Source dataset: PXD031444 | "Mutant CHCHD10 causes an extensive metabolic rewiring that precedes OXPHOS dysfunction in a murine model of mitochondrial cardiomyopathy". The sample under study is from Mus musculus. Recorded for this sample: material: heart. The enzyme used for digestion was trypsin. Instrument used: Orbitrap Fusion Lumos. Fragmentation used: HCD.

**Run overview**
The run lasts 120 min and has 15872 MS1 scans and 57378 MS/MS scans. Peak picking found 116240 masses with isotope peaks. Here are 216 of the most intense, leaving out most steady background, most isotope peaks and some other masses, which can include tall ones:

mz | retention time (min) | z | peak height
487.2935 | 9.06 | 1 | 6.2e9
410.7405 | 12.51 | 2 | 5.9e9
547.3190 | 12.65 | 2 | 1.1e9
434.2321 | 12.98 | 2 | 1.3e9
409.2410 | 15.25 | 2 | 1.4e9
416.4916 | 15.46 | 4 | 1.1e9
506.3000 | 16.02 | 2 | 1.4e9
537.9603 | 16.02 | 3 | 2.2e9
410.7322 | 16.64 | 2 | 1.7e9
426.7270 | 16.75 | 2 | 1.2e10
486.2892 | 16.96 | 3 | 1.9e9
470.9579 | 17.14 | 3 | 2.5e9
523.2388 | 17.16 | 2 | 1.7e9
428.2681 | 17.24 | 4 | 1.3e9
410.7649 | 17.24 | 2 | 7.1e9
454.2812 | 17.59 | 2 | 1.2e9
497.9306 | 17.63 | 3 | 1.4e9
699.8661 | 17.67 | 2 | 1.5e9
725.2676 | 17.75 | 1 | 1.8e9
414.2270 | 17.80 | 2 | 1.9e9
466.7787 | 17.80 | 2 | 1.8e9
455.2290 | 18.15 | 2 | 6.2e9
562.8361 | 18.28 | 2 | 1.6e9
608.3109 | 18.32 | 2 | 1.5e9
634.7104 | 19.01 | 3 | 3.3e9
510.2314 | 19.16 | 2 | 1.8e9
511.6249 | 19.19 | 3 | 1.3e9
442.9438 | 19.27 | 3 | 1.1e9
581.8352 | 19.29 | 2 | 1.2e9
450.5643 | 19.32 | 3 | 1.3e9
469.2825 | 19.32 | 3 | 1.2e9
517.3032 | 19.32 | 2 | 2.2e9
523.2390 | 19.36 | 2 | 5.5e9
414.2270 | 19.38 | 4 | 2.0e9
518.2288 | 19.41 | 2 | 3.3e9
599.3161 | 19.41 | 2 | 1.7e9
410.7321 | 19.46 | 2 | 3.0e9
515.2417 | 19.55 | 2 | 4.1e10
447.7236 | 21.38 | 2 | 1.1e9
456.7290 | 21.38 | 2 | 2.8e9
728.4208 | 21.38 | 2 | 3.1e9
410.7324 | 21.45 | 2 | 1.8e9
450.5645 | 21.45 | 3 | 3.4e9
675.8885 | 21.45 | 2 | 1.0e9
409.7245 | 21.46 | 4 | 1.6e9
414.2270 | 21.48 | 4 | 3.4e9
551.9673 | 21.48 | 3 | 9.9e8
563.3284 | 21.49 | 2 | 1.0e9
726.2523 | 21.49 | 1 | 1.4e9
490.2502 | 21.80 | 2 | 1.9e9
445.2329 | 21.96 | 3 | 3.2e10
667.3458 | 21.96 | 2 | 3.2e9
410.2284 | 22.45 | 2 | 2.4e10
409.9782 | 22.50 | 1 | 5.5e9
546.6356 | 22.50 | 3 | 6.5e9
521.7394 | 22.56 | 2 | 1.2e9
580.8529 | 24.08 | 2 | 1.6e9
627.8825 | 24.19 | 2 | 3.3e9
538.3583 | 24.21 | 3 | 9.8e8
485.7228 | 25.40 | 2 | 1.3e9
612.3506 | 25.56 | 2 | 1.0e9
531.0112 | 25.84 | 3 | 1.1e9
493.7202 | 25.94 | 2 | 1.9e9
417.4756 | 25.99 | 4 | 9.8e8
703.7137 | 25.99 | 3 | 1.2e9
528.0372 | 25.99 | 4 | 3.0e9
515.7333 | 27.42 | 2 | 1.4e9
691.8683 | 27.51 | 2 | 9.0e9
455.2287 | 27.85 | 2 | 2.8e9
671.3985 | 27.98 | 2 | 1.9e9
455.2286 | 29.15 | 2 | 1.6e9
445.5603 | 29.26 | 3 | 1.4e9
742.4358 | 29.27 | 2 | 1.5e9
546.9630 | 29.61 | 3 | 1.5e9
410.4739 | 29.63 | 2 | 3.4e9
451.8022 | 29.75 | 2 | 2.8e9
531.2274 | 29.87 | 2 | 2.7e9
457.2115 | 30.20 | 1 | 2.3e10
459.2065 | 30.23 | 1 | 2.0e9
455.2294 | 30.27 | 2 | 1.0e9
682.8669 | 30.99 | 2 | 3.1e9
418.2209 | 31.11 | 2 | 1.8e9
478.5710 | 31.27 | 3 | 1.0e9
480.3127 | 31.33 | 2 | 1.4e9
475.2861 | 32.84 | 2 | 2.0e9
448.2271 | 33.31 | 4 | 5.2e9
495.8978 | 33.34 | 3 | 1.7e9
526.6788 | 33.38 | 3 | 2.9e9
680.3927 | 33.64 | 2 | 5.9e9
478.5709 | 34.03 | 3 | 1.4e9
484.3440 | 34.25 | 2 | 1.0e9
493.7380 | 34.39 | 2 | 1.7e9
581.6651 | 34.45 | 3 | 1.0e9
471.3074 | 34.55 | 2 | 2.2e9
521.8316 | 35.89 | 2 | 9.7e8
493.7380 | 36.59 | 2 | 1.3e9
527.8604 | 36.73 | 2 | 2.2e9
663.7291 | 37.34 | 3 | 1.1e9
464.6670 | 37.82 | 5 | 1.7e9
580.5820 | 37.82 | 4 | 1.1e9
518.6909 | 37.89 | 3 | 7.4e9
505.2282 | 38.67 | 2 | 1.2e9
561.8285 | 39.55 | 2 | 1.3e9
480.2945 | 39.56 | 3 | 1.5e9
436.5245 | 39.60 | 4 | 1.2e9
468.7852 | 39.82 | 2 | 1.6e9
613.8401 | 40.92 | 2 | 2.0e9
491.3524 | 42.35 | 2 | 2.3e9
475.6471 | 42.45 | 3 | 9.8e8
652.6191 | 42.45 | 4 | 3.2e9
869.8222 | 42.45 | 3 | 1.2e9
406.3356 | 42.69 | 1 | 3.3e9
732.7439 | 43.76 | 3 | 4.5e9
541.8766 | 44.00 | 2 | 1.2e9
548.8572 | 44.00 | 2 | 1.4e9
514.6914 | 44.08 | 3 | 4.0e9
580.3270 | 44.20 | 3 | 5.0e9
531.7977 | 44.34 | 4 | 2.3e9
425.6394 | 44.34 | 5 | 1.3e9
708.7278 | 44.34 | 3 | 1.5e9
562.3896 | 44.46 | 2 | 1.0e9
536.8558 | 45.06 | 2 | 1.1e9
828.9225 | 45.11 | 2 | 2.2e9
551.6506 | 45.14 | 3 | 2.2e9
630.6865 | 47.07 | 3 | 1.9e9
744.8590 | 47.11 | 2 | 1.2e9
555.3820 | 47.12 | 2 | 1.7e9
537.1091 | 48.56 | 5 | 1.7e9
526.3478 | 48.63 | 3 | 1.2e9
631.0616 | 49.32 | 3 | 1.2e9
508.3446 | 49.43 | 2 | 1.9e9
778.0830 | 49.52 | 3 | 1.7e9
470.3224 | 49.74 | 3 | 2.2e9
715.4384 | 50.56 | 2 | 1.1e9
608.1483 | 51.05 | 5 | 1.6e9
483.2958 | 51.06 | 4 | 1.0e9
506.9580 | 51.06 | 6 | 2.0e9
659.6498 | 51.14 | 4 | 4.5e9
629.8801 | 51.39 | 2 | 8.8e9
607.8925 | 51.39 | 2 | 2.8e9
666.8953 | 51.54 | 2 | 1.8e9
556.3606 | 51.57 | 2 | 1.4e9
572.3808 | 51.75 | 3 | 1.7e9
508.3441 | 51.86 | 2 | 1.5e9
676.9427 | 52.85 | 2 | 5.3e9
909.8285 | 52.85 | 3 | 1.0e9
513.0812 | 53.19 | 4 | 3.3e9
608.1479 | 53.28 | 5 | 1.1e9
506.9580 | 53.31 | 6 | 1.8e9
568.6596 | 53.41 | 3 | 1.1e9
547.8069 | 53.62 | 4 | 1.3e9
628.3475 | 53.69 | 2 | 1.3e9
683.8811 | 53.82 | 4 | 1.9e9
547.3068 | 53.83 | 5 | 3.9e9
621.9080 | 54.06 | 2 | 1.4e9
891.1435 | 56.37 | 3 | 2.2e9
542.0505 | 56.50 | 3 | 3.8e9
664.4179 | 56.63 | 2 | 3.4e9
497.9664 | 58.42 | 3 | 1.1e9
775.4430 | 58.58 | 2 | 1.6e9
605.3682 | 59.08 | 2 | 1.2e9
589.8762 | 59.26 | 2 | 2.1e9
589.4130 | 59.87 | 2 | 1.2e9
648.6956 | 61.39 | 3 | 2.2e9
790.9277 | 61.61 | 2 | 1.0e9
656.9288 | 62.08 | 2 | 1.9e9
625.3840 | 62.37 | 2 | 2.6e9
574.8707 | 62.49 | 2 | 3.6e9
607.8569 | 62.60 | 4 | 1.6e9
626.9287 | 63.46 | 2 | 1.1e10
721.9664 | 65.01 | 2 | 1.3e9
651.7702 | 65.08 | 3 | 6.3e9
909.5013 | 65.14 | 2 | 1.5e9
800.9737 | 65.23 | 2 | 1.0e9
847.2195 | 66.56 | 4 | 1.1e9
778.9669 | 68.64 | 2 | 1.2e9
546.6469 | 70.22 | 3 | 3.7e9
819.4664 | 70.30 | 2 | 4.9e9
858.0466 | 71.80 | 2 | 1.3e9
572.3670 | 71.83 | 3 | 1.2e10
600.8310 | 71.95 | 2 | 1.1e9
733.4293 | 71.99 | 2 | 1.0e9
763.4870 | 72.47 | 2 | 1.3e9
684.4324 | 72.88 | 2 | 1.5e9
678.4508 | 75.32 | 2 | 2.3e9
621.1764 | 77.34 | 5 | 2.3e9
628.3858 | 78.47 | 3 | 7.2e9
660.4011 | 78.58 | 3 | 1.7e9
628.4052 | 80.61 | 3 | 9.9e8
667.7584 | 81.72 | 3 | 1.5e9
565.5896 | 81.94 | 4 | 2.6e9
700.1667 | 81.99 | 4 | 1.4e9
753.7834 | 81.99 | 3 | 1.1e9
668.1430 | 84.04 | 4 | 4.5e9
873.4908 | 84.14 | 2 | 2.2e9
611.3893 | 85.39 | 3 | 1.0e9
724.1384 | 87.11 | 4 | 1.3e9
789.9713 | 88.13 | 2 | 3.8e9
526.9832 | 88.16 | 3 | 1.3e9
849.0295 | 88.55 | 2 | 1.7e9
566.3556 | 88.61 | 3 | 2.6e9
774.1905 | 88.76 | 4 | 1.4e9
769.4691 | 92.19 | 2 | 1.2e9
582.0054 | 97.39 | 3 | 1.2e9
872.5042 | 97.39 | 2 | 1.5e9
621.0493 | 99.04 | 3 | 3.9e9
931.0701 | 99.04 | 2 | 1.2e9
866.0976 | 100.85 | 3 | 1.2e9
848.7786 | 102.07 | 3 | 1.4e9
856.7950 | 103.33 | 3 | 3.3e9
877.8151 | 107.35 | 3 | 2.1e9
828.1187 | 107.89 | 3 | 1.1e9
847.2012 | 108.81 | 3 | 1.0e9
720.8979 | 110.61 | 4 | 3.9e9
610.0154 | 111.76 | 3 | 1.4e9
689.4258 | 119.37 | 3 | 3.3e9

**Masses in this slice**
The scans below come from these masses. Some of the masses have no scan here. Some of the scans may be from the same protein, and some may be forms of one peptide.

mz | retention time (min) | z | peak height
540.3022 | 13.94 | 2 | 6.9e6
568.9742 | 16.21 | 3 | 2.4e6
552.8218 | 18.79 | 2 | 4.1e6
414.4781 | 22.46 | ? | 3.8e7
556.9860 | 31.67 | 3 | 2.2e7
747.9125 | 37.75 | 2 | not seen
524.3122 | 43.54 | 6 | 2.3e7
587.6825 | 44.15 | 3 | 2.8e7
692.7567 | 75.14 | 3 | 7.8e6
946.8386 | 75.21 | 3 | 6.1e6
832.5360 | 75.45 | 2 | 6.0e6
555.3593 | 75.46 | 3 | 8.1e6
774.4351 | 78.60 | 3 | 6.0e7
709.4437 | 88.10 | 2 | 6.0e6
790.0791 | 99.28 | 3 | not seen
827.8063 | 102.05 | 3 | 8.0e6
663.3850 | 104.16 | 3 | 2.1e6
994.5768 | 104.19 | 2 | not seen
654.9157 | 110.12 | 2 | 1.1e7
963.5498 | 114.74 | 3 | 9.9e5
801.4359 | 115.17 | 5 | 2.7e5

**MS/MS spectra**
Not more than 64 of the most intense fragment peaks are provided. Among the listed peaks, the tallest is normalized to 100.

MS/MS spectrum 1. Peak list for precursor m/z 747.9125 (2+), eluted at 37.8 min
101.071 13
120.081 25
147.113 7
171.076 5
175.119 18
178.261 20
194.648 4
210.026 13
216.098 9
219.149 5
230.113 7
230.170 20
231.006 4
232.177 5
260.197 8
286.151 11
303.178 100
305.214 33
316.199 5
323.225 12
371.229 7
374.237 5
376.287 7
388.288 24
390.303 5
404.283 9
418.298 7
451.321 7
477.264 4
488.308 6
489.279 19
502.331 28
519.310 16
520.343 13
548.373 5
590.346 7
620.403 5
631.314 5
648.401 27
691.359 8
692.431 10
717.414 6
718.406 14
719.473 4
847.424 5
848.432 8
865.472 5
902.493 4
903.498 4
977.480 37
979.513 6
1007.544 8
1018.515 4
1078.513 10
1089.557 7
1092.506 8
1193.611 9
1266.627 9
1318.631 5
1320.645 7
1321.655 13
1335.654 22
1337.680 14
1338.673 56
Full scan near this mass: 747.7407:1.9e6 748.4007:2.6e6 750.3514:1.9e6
Peak identities:
175.119,y1
489.279,y4
847.424,y8
418.298,b1
390.303,a1
305.214,cleaved tag
Likeliest peptide: (+304.21)-ITEGVSDINSR (highly likely, 90%)
From: Ubiquitin-conjugating enzyme E2 variant 3 (Uevld, Q3U1V6)
Likely co-fragmented peptide: (+304.21)-VDAQFGGVDQR [z=2] - y2 303.178, b2 519.310, b3 590.346, y6 631.314, b4 718.406, b5 865.472, y9 977.480, b7 979.513, y10 1092.506, b9 1193.611

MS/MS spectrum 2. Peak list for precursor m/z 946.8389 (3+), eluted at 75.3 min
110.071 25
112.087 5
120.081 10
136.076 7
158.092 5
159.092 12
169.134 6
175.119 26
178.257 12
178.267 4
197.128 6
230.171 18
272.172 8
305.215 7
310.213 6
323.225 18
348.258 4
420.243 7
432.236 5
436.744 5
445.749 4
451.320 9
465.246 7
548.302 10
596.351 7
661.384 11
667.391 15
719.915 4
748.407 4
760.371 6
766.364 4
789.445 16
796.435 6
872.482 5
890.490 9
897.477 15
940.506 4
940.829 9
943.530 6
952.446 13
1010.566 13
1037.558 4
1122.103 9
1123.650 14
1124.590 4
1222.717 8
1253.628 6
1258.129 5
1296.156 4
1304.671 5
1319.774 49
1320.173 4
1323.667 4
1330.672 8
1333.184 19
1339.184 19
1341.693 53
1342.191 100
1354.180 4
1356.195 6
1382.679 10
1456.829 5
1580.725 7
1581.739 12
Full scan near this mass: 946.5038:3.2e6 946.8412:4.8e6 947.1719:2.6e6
Peak identities:
175.119,y1
272.172,y2
596.351,y5
667.391,y6
796.435,y7
897.477,y8
1010.566,y9
1123.650,y10
1222.717,y11
1319.774,y12
1456.829,y13
420.243,b1
548.302,b2
661.384,b3
789.445,b4
890.490,b5
1037.558,b6
1124.590,b7
1253.628,b8
1382.679,b9
760.371,b10^2
158.092,y1-17
719.915,y13-18^2
872.482,b5-18
940.829,precursor-18^3
169.134,int PV-28
197.128,int PV
310.213,int PVL
110.071,imm(H)
112.087,imm(R-17)
120.081,imm(F)
305.215,cleaved tag
Likeliest peptide: (+304.21)-DQLQTFSEEHPVLLTEAPLNPR (almost certain, 99%)
From: Alpha-centractin (Actr1a, P61164)

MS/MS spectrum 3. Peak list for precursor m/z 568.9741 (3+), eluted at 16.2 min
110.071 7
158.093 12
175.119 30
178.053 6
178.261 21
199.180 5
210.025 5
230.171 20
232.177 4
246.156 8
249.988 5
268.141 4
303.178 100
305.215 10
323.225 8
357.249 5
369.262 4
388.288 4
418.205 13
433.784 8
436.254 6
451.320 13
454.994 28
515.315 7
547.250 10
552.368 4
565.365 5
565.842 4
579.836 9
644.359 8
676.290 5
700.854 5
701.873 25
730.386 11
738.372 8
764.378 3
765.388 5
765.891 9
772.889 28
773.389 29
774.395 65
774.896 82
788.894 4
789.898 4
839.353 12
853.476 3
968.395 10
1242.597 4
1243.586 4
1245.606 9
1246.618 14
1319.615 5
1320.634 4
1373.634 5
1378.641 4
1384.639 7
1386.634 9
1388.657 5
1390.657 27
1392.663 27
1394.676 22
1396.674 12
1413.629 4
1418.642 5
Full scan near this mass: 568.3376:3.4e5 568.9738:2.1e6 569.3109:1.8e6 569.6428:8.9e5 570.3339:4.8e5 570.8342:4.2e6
Peak identities:
175.119,y1
246.156,y2
303.178,y3
418.205,y4
547.250,y5
676.290,y6
839.353,y7
968.395,y8
369.262,b1^2
433.784,b2^2
515.315,b3^2
579.836,b4^2
644.359,b5^2
701.873,b6^2
730.386,b7^2
158.093,y1-17
305.215,cleaved tag
Likeliest peptide: (+304.21)-K(+304.21)EYEEDGAR (almost certain, 99%)
From: Alpha-centractin (Actr1a, P61164)

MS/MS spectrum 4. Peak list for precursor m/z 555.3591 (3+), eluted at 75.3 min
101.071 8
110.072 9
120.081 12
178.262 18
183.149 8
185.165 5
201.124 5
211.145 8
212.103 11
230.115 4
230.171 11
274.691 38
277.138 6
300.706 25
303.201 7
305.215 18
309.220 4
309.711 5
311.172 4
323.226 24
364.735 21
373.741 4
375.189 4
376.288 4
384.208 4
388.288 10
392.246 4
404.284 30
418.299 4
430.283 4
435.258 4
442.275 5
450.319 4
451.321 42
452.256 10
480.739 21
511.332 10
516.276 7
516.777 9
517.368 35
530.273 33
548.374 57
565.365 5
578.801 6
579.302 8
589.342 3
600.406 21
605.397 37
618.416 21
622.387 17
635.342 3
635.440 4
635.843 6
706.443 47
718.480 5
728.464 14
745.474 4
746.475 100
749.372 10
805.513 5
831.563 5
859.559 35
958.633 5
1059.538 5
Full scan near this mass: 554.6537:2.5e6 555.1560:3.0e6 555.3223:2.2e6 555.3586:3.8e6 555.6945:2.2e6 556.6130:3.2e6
Peak identities:
451.321,y1
548.374,y2
274.691,y2^2
605.397,y3
303.201,y3^2
706.443,y4
805.513,y5
404.284,b1
517.368,b2
618.416,b3
746.475,b4
859.559,b5
958.633,b6
622.387,y9-17^2
600.406,b3-18
728.464,b4-18
376.288,a1
718.480,a4
831.563,a5
201.124,int VT
212.103,int TQ-18
230.115,int TQ
101.071,imm(Q)
305.215,cleaved tag
Likeliest peptide: (+304.21)-VLTQLVTGPK(+304.21) (almost certain, 99%)
From: Delta-sarcoglycan (Sgcd, P82347)

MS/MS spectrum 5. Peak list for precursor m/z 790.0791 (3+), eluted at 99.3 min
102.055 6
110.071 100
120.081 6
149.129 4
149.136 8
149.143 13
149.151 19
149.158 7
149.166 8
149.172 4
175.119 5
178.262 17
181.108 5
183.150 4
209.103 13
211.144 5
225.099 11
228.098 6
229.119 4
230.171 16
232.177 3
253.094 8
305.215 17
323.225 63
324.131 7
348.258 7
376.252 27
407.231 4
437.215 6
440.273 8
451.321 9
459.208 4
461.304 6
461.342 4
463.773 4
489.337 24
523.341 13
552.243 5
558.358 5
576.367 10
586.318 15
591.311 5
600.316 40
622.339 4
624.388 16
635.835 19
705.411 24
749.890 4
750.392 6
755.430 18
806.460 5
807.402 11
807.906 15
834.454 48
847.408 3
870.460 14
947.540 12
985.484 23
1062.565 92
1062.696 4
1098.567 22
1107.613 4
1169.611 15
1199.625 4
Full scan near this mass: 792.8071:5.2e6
Peak identities: none made
Likeliest peptide: no peptide assigned

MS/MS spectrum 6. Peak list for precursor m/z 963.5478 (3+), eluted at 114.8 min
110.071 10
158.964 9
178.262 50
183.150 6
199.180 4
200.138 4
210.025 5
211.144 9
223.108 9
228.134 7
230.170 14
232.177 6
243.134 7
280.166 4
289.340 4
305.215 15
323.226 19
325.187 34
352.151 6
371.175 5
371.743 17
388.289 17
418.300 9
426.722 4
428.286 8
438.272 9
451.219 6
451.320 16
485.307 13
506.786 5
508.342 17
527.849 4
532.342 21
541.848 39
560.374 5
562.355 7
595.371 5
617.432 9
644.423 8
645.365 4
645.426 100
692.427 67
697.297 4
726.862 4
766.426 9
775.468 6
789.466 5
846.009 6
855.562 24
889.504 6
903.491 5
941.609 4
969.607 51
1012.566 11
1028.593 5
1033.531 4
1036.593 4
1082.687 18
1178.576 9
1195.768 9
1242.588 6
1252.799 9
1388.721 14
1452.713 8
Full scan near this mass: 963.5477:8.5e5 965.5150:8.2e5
Peak identities:
451.320,y1
508.342,y2
595.371,y3
692.427,y4
1242.588,y8
1452.713,y10
726.862,y10^2
418.300,b1
532.342,b2
645.426,b3
855.562,b5
969.607,b6
1082.687,b7
1195.768,b8
1252.799,b9
775.468,y5-64
889.504,y6-64
1178.576,y8-64
1388.721,y10-64
617.432,a3
941.609,a6
183.150,int LP-28
200.138,int NL-28
211.144,int LP
228.134,int NL
325.187,int NLP
371.175,int PLC(+57.02)
438.272,int NLPI
305.215,cleaved tag
Likeliest peptide: (+304.21)-LNLPINIIGLAPLC(+57.02)ENM(+15.99)PSGK(+304.21) (almost certain, 99%)
From: Cytosol aminopeptidase (Lap3, Q9CPY7)

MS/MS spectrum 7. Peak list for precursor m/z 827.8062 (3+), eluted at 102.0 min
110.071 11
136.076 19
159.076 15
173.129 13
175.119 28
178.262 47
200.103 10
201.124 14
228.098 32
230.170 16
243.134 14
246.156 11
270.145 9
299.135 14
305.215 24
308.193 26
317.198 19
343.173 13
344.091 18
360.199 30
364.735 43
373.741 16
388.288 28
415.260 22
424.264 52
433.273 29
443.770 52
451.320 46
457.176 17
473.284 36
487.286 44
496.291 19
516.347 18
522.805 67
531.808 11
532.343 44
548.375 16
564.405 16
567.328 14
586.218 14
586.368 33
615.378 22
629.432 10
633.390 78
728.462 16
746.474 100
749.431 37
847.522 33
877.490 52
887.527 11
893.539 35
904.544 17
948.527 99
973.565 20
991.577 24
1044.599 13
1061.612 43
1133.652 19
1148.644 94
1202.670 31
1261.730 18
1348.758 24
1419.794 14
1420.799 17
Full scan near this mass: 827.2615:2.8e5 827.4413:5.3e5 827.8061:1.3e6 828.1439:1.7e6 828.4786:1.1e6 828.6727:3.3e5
Peak identities:
175.119,y1
246.156,y2
360.199,y3
473.284,y4
586.368,y5
749.431,y6
877.490,y7
948.527,y8
1061.612,y9
1148.644,y10
1261.730,y11
1348.758,y12
1419.794,y13
433.273,b1
532.343,b2
633.390,b3
746.474,b4
847.522,b5
904.544,b6
991.577,b7
1133.652,b9
1420.799,b12
343.173,y3-17
615.378,b3-18
728.462,b4-18
973.565,b7-18
1044.599,b8-18
1202.670,b10-18
159.076,int TG
173.129,int VT-28
200.103,int AQ
201.124,int VT
136.076,imm(Y)
305.215,cleaved tag
Likeliest peptide: (+304.21)-QVTITGSAASISLAQYLINAR (almost certain, 99%)
From: Poly(rC)-binding protein 1 (Pcbp1, P60335)

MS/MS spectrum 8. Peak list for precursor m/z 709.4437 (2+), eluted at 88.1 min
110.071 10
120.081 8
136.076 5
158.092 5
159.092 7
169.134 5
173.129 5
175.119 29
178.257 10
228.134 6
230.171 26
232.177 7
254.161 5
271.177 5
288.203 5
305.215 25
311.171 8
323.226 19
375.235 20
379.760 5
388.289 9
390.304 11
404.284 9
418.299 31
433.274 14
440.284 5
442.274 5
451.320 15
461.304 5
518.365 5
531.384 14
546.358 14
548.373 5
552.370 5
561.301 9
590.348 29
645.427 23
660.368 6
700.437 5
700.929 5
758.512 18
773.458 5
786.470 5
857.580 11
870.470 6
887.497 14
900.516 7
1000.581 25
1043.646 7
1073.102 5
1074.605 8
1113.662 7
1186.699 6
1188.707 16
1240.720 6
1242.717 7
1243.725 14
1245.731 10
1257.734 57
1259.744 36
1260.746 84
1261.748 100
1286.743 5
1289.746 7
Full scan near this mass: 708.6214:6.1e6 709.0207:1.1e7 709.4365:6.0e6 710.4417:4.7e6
Peak identities:
175.119,y1
288.203,y2
375.235,y3
561.301,y5
660.368,y6
773.458,y7
887.497,y8
1000.581,y9
418.299,b1
531.384,b2
645.427,b3
758.512,b4
857.580,b5
1043.646,b7
158.092,y1-17
271.177,y2-17
870.470,y8-17
390.304,a1
700.437,precursor-18^2
700.929,precursor-17^2
440.284,int INLV
305.215,cleaved tag
Likeliest peptide: (+304.21)-LINLVGESLR (highly likely, 90%)
From: Large proline-rich protein BAG6 (Bag6, Q9Z1R2)

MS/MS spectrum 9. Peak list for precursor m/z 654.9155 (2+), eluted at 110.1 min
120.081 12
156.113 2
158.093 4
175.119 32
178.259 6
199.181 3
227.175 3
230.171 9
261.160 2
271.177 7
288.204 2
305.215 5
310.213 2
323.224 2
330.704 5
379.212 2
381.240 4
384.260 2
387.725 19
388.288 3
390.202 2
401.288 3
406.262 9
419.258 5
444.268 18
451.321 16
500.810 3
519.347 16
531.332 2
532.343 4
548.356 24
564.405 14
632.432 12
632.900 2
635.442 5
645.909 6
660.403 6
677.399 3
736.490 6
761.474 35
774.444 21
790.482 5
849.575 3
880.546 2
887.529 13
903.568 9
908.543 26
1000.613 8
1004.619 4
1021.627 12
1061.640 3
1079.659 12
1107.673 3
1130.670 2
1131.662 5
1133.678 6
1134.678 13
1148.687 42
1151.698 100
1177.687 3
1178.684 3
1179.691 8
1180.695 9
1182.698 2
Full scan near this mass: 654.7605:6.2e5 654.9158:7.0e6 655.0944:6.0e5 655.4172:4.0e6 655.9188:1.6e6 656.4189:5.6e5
Peak identities:
175.119,y1
288.204,y2
401.288,y3
548.356,y4
677.399,y5
790.482,y6
903.568,y7
406.262,b1
519.347,b2
632.432,b3
761.474,b4
908.543,b5
1021.627,b6
158.093,y1-17
271.177,y2-17
384.260,y3-17
531.332,y4-17
880.546,a5
645.909,precursor-18^2
390.202,int IEF
120.081,imm(F)
305.215,cleaved tag
Likeliest peptide: (+304.21)-TLIEFLLR (almost certain, 99%)
From: Cytosol aminopeptidase (Lap3, Q9CPY7)
Likely co-fragmented peptide: (+304.21)-NLQNLLILTAIK(+304.21) [z=3] - y1 451.321, b2 532.343, y2 564.405, y3 635.442, b3 660.403, y4 736.490, b4 774.444, y5 849.575, b5 887.529, b6 1000.613

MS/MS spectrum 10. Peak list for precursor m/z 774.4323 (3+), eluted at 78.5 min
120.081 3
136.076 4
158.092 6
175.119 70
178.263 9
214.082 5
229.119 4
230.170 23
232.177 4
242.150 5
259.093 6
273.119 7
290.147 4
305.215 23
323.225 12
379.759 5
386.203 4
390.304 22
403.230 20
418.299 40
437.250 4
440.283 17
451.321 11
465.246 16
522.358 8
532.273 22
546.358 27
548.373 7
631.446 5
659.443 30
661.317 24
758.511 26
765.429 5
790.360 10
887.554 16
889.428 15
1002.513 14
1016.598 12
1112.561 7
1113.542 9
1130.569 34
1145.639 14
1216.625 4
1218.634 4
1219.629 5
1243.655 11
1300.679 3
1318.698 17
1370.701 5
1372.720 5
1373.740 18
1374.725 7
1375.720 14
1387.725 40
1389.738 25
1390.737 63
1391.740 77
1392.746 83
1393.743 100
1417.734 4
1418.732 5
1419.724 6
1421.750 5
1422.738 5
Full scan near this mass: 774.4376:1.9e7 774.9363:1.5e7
Peak identities:
175.119,y1
437.250,y3
242.150,b2
440.283,b4
532.273,b9^2
1219.629,b11
158.092,y1-17
136.076,imm(Y)
Likeliest peptide: LQVVLEHM(+15.99)PVGPDAILRYVR (less likely, 35%)
From: Large proline-rich protein BAG6 (Bag6, Q9Z1R2), if the peptide is right

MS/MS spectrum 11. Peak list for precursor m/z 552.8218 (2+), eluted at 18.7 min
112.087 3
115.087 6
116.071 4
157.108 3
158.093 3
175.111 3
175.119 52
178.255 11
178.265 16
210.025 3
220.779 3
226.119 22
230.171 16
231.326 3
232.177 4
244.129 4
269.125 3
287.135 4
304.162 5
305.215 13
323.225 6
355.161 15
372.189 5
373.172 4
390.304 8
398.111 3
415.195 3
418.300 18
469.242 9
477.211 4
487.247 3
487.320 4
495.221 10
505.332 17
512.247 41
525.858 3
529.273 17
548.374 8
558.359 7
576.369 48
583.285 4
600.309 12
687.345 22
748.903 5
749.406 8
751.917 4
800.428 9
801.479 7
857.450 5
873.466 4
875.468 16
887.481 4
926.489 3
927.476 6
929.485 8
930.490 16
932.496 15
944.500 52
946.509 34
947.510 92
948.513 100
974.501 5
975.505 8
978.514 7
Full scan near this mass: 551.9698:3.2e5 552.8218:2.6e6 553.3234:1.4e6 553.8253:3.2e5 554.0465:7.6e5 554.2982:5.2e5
Peak identities:
175.119,y1
304.162,y2
529.273,y4
600.309,y5
687.345,y6
418.300,b1
505.332,b2
576.369,b3
801.479,b5
157.108,y1-18
158.093,y1-17
287.135,y2-17
415.195,y3-17
512.247,y4-17
583.285,y5-17
487.320,b2-18
558.359,b3-18
390.304,a1
548.374,a3
355.161,int PQE
112.087,imm(R-17)
305.215,cleaved tag
Likeliest peptide: (+304.21)-ISAPQER (almost certain, 99%)
From: Alpha-centractin (Actr1a, P61164) (or a close relative)

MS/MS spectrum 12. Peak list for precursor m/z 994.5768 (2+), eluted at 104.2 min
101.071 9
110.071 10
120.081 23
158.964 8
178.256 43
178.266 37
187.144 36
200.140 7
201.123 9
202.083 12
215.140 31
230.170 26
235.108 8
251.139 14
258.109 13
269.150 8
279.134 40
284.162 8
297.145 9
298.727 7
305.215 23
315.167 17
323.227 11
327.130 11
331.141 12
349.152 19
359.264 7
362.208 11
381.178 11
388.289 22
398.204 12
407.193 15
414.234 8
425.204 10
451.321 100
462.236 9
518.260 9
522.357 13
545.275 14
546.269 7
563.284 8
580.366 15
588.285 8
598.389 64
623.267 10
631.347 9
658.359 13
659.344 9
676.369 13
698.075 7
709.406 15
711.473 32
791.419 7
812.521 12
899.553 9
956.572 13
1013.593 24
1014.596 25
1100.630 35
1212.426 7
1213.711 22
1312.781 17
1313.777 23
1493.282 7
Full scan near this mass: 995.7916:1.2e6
Peak identities:
451.321,y1
598.389,y2
711.473,y3
812.521,y4
899.553,y5
956.572,y6
1013.593,y7
1100.630,y8
1213.711,y9
1312.781,y10
215.140,b2
362.208,b3
563.284,b5
676.369,b6
545.275,b5-18
658.359,b6-18
659.344,b6-17
187.144,a2
201.123,int LS
202.083,int SN
235.108,int FS
315.167,int SNI
331.141,int FSN-18
349.152,int FSN
414.234,int SNIV
462.236,int LFSN
120.081,imm(F)
305.215,cleaved tag
1014.596,y7 M+1
1313.777,y10 M+1
Likeliest peptide: TLFSNIVLSGGSTLFK(+304.21) (almost certain, 99%)
From: Alpha-centractin (Actr1a, P61164) (or a close relative)

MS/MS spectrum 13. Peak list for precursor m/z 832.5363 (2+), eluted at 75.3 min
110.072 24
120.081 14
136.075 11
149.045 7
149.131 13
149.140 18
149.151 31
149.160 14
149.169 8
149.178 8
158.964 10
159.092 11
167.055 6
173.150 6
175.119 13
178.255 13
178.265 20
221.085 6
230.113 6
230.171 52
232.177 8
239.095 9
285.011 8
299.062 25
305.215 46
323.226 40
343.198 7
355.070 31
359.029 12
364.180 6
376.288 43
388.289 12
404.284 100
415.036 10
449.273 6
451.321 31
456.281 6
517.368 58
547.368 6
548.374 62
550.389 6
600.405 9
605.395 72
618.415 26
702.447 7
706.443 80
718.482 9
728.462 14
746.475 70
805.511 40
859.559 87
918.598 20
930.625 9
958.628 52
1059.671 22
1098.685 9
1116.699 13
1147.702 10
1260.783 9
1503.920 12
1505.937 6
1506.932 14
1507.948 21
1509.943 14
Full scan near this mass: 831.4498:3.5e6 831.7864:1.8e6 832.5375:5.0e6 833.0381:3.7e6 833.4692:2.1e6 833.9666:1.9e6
Same neutral mass as scan 4, at another charge and at about the same time. Recurring here: that scan's b4, b5, b6, y1, y2, y3, y4 and y5.
Peak identities:
451.321,y1
548.374,y2
605.395,y3
706.443,y4
805.511,y5
918.598,y6
1147.702,y8
1260.783,y9
404.284,b1
517.368,b2
618.415,b3
746.475,b4
859.559,b5
958.628,b6
1059.671,b7
1116.699,b8
600.405,b3-18
728.462,b4-18
1098.685,b8-18
376.288,a1
718.482,a4
230.113,int TQ
343.198,int LTQ
456.281,int LTQL
305.215,cleaved tag
Likeliest peptide: (+304.21)-VLTQLVTGPK(+304.21) (almost certain, 99%)
From: Delta-sarcoglycan (Sgcd, P82347)

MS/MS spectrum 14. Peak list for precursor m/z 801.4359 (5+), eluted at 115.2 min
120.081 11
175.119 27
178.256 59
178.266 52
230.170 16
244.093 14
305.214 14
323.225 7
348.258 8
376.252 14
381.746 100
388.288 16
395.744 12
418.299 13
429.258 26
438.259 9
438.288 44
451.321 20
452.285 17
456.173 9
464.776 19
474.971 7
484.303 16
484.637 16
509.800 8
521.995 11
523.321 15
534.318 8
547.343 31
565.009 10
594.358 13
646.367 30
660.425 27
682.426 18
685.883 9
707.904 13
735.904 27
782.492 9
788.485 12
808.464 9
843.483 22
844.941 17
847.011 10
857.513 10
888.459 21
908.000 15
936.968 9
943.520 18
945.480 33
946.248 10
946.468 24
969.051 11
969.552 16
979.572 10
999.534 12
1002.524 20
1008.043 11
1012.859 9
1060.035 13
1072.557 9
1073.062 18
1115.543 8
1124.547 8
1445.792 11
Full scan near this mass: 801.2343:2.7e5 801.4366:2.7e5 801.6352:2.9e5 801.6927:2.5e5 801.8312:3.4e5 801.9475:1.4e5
Peak identities:
175.119,y1
682.426,y6
534.318,y10^2
735.904,y14^2
844.941,y16^2
888.459,y17^2
945.480,y18^2
1012.859,y25^3
376.252,b1
523.321,b2
594.358,b3
979.572,y9-17
936.968,y18-17^2
1115.543,y21-17^2
348.258,a1
120.081,imm(F)
305.214,cleaved tag
Likeliest peptide: (+304.21)-AFAM(+15.99)IIDK(+304.21)LEEDINSSMTNSTAASRPPVTLR (highly likely, 90%)
From: Poly(rC)-binding protein 1 (Pcbp1, P60335)

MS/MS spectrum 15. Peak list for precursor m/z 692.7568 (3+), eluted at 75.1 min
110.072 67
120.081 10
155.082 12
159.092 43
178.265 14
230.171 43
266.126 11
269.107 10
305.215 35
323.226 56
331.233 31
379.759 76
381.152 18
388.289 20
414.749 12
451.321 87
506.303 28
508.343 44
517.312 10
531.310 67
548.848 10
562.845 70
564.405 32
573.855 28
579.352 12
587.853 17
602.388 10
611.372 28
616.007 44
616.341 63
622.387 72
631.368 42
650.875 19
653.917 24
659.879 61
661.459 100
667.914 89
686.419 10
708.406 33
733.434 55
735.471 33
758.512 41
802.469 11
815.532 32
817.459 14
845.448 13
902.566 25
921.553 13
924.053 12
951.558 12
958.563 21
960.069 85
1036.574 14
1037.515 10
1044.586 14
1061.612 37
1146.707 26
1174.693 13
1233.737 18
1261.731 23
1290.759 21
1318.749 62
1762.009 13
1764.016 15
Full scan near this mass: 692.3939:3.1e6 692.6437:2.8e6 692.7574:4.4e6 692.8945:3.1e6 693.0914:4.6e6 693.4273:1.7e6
Peak identities:
451.321,y1
564.405,y2
661.459,y3
331.233,y3^2
758.512,y4
379.759,y4^2
815.532,y5
902.566,y6
1061.612,b6
531.310,b6^2
1174.693,b7
587.853,b7^2
1261.731,b8
631.368,b8^2
1318.749,b9
659.879,b9^2
708.406,b10^2
686.419,b3-17
817.459,b4-17
1044.586,b6-17
650.875,b9-18^2
1146.707,a7
1233.737,a8
1290.759,a9
305.215,cleaved tag
Likeliest peptide: (+304.21)-LREMLNISGPPLK(+304.21) (almost certain, 99%)
From: Cytosol aminopeptidase (Lap3, Q9CPY7)

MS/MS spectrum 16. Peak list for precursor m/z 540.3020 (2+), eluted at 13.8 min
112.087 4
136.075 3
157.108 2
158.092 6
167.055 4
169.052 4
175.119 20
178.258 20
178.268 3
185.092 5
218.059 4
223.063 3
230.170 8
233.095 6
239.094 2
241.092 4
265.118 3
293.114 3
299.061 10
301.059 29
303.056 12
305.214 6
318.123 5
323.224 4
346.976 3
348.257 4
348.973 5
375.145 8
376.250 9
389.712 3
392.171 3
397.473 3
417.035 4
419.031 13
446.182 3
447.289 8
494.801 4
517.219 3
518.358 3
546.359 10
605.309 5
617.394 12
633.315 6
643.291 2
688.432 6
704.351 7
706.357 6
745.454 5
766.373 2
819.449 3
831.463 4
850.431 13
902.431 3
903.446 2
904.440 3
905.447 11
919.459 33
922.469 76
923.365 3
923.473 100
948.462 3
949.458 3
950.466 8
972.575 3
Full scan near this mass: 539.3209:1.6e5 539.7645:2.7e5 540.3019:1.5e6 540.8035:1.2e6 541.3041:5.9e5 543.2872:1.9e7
Peak identities:
175.119,y1
392.171,y3
633.315,y6
704.351,y7
376.250,b1
447.289,b2
546.359,b3
617.394,b4
688.432,b5
745.454,b6
157.108,y1-18
158.092,y1-17
318.123,y2-17
375.145,y3-17
446.182,y4-17
517.219,y5-17
348.257,a1
518.358,a3
112.087,imm(R-17)
305.214,cleaved tag
Likeliest peptide: (+304.21)-AAVAAGC(+57.02)R (almost certain, 99%)
From: Cytosol aminopeptidase (Lap3, Q9CPY7)

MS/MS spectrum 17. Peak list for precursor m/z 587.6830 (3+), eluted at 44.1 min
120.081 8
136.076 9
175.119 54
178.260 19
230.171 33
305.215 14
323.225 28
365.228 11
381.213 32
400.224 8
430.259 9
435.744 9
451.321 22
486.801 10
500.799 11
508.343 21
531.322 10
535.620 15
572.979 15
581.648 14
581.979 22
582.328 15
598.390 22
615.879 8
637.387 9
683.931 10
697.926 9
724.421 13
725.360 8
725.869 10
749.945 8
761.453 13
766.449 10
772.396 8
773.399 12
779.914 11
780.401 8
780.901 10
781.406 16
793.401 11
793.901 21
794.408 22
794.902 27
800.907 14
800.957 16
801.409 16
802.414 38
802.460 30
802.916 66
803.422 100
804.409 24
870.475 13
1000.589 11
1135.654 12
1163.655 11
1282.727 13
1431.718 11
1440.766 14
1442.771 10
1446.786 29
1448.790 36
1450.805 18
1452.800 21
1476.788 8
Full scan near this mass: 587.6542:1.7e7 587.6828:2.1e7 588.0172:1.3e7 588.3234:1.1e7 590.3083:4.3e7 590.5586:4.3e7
Peak identities:
451.321,y1
598.390,y2
761.453,y3
1000.589,b7
500.799,b7^2
1163.655,b8
582.328,b8^2
531.322,b2-17
400.224,b5-17^2
870.475,b6-17
435.744,b6-17^2
1135.654,a8
120.081,imm(F)
136.076,imm(Y)
305.215,cleaved tag
Likeliest peptide: (+304.21)-SRPGNALYFK(+304.21) (highly likely, 90%)
From: Delta-sarcoglycan (Sgcd, P82347)

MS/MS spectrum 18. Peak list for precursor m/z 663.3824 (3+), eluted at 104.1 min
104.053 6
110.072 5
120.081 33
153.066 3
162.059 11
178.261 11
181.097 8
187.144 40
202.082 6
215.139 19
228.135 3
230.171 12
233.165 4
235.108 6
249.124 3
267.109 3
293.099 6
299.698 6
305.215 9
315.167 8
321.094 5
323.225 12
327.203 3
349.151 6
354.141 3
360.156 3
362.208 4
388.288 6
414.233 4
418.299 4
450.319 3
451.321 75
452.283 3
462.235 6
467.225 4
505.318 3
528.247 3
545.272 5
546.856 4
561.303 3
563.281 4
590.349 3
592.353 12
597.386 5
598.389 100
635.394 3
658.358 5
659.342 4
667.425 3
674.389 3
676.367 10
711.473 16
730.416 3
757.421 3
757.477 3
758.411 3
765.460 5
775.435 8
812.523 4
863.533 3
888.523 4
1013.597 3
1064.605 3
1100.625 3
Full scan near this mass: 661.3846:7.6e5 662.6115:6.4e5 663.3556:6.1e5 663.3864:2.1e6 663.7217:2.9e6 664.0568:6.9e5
Same neutral mass as scan 12, in a different charge state and at about the same time. The peaks in common include scan 12's b5, b6, y1, y2, y3, y4, y7 and y8.
Peak identities:
451.321,y1
598.389,y2
299.698,y2^2
711.473,y3
812.523,y4
1013.597,y7
1100.625,y8
215.139,b2
362.208,b3
563.281,b5
676.367,b6
775.435,b7
888.523,b8
545.272,b5-18
658.358,b6-18
659.342,b6-17
757.421,b7-18
758.411,b7-17
187.144,a2
202.082,int SN
228.135,int NI
235.108,int FS
315.167,int SNI
327.203,int NIV
349.151,int FSN
414.233,int SNIV
462.235,int LFSN
120.081,imm(F)
305.215,cleaved tag
Likeliest peptide: TLFSNIVLSGGSTLFK(+304.21) (almost certain, 99%)
From: Alpha-centractin (Actr1a, P61164) (or a close relative)

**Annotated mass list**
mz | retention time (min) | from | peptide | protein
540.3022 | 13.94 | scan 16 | (+304.21)-AAVAAGC(+57.02)R | Lap3
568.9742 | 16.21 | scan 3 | (+304.21)-K(+304.21)EYEEDGAR | Actr1a
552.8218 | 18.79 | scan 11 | (+304.21)-ISAPQER | Actr1a (or a close relative)
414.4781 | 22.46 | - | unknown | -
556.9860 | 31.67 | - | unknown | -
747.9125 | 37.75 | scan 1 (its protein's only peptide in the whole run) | (+304.21)-ITEGVSDINSR | Uevld (rests on one peptide)
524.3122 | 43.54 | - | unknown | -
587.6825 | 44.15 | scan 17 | (+304.21)-SRPGNALYFK(+304.21) | Sgcd
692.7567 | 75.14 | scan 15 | (+304.21)-LREMLNISGPPLK(+304.21) | Lap3
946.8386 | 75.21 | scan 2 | (+304.21)-DQLQTFSEEHPVLLTEAPLNPR | Actr1a
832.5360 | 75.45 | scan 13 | (+304.21)-VLTQLVTGPK(+304.21) | Sgcd
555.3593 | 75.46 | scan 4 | (+304.21)-VLTQLVTGPK(+304.21) | Sgcd
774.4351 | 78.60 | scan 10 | LQVVLEHM(+15.99)PVGPDAILRYVR (only a guess) | Bag6, if the peptide is right
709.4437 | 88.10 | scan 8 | (+304.21)-LINLVGESLR | Bag6
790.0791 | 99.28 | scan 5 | unknown | -
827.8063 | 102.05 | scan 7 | (+304.21)-QVTITGSAASISLAQYLINAR | Pcbp1
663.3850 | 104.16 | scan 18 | TLFSNIVLSGGSTLFK(+304.21) | Actr1a (or a close relative)
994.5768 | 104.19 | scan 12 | TLFSNIVLSGGSTLFK(+304.21) | Actr1a (or a close relative)
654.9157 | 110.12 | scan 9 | (+304.21)-TLIEFLLR | Lap3
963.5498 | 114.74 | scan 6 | (+304.21)-LNLPINIIGLAPLC(+57.02)ENM(+15.99)PSGK(+304.21) | Lap3
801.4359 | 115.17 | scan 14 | (+304.21)-AFAM(+15.99)IIDK(+304.21)LEEDINSSMTNSTAASRPPVTLR | Pcbp1

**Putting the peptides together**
- Scans 2, 3, 11, 12 and 18: 4 peptides of Alpha-centractin (Actr1a, P61164). These scans cover residues 97-118, 293-308, 330-336 and 361-369 of its 376 residues. 2 of the peptides could also come from a close relative.
- Scans 4, 13 and 17: 2 peptides of Delta-sarcoglycan (Sgcd, P82347). These scans cover residues 95-104 and 120-129 of its 289 residues.
- Scans 6, 9, 15 and 16: 4 peptides of Cytosol aminopeptidase (Lap3, Q9CPY7). These scans cover residues 67-79, 123-130, 322-342 and 506-513 of its 519 residues.
- Scans 7 and 14: 2 peptides of Poly(rC)-binding protein 1 (Pcbp1, P60335). These scans cover residues 71-101 and 326-346 of its 356 residues.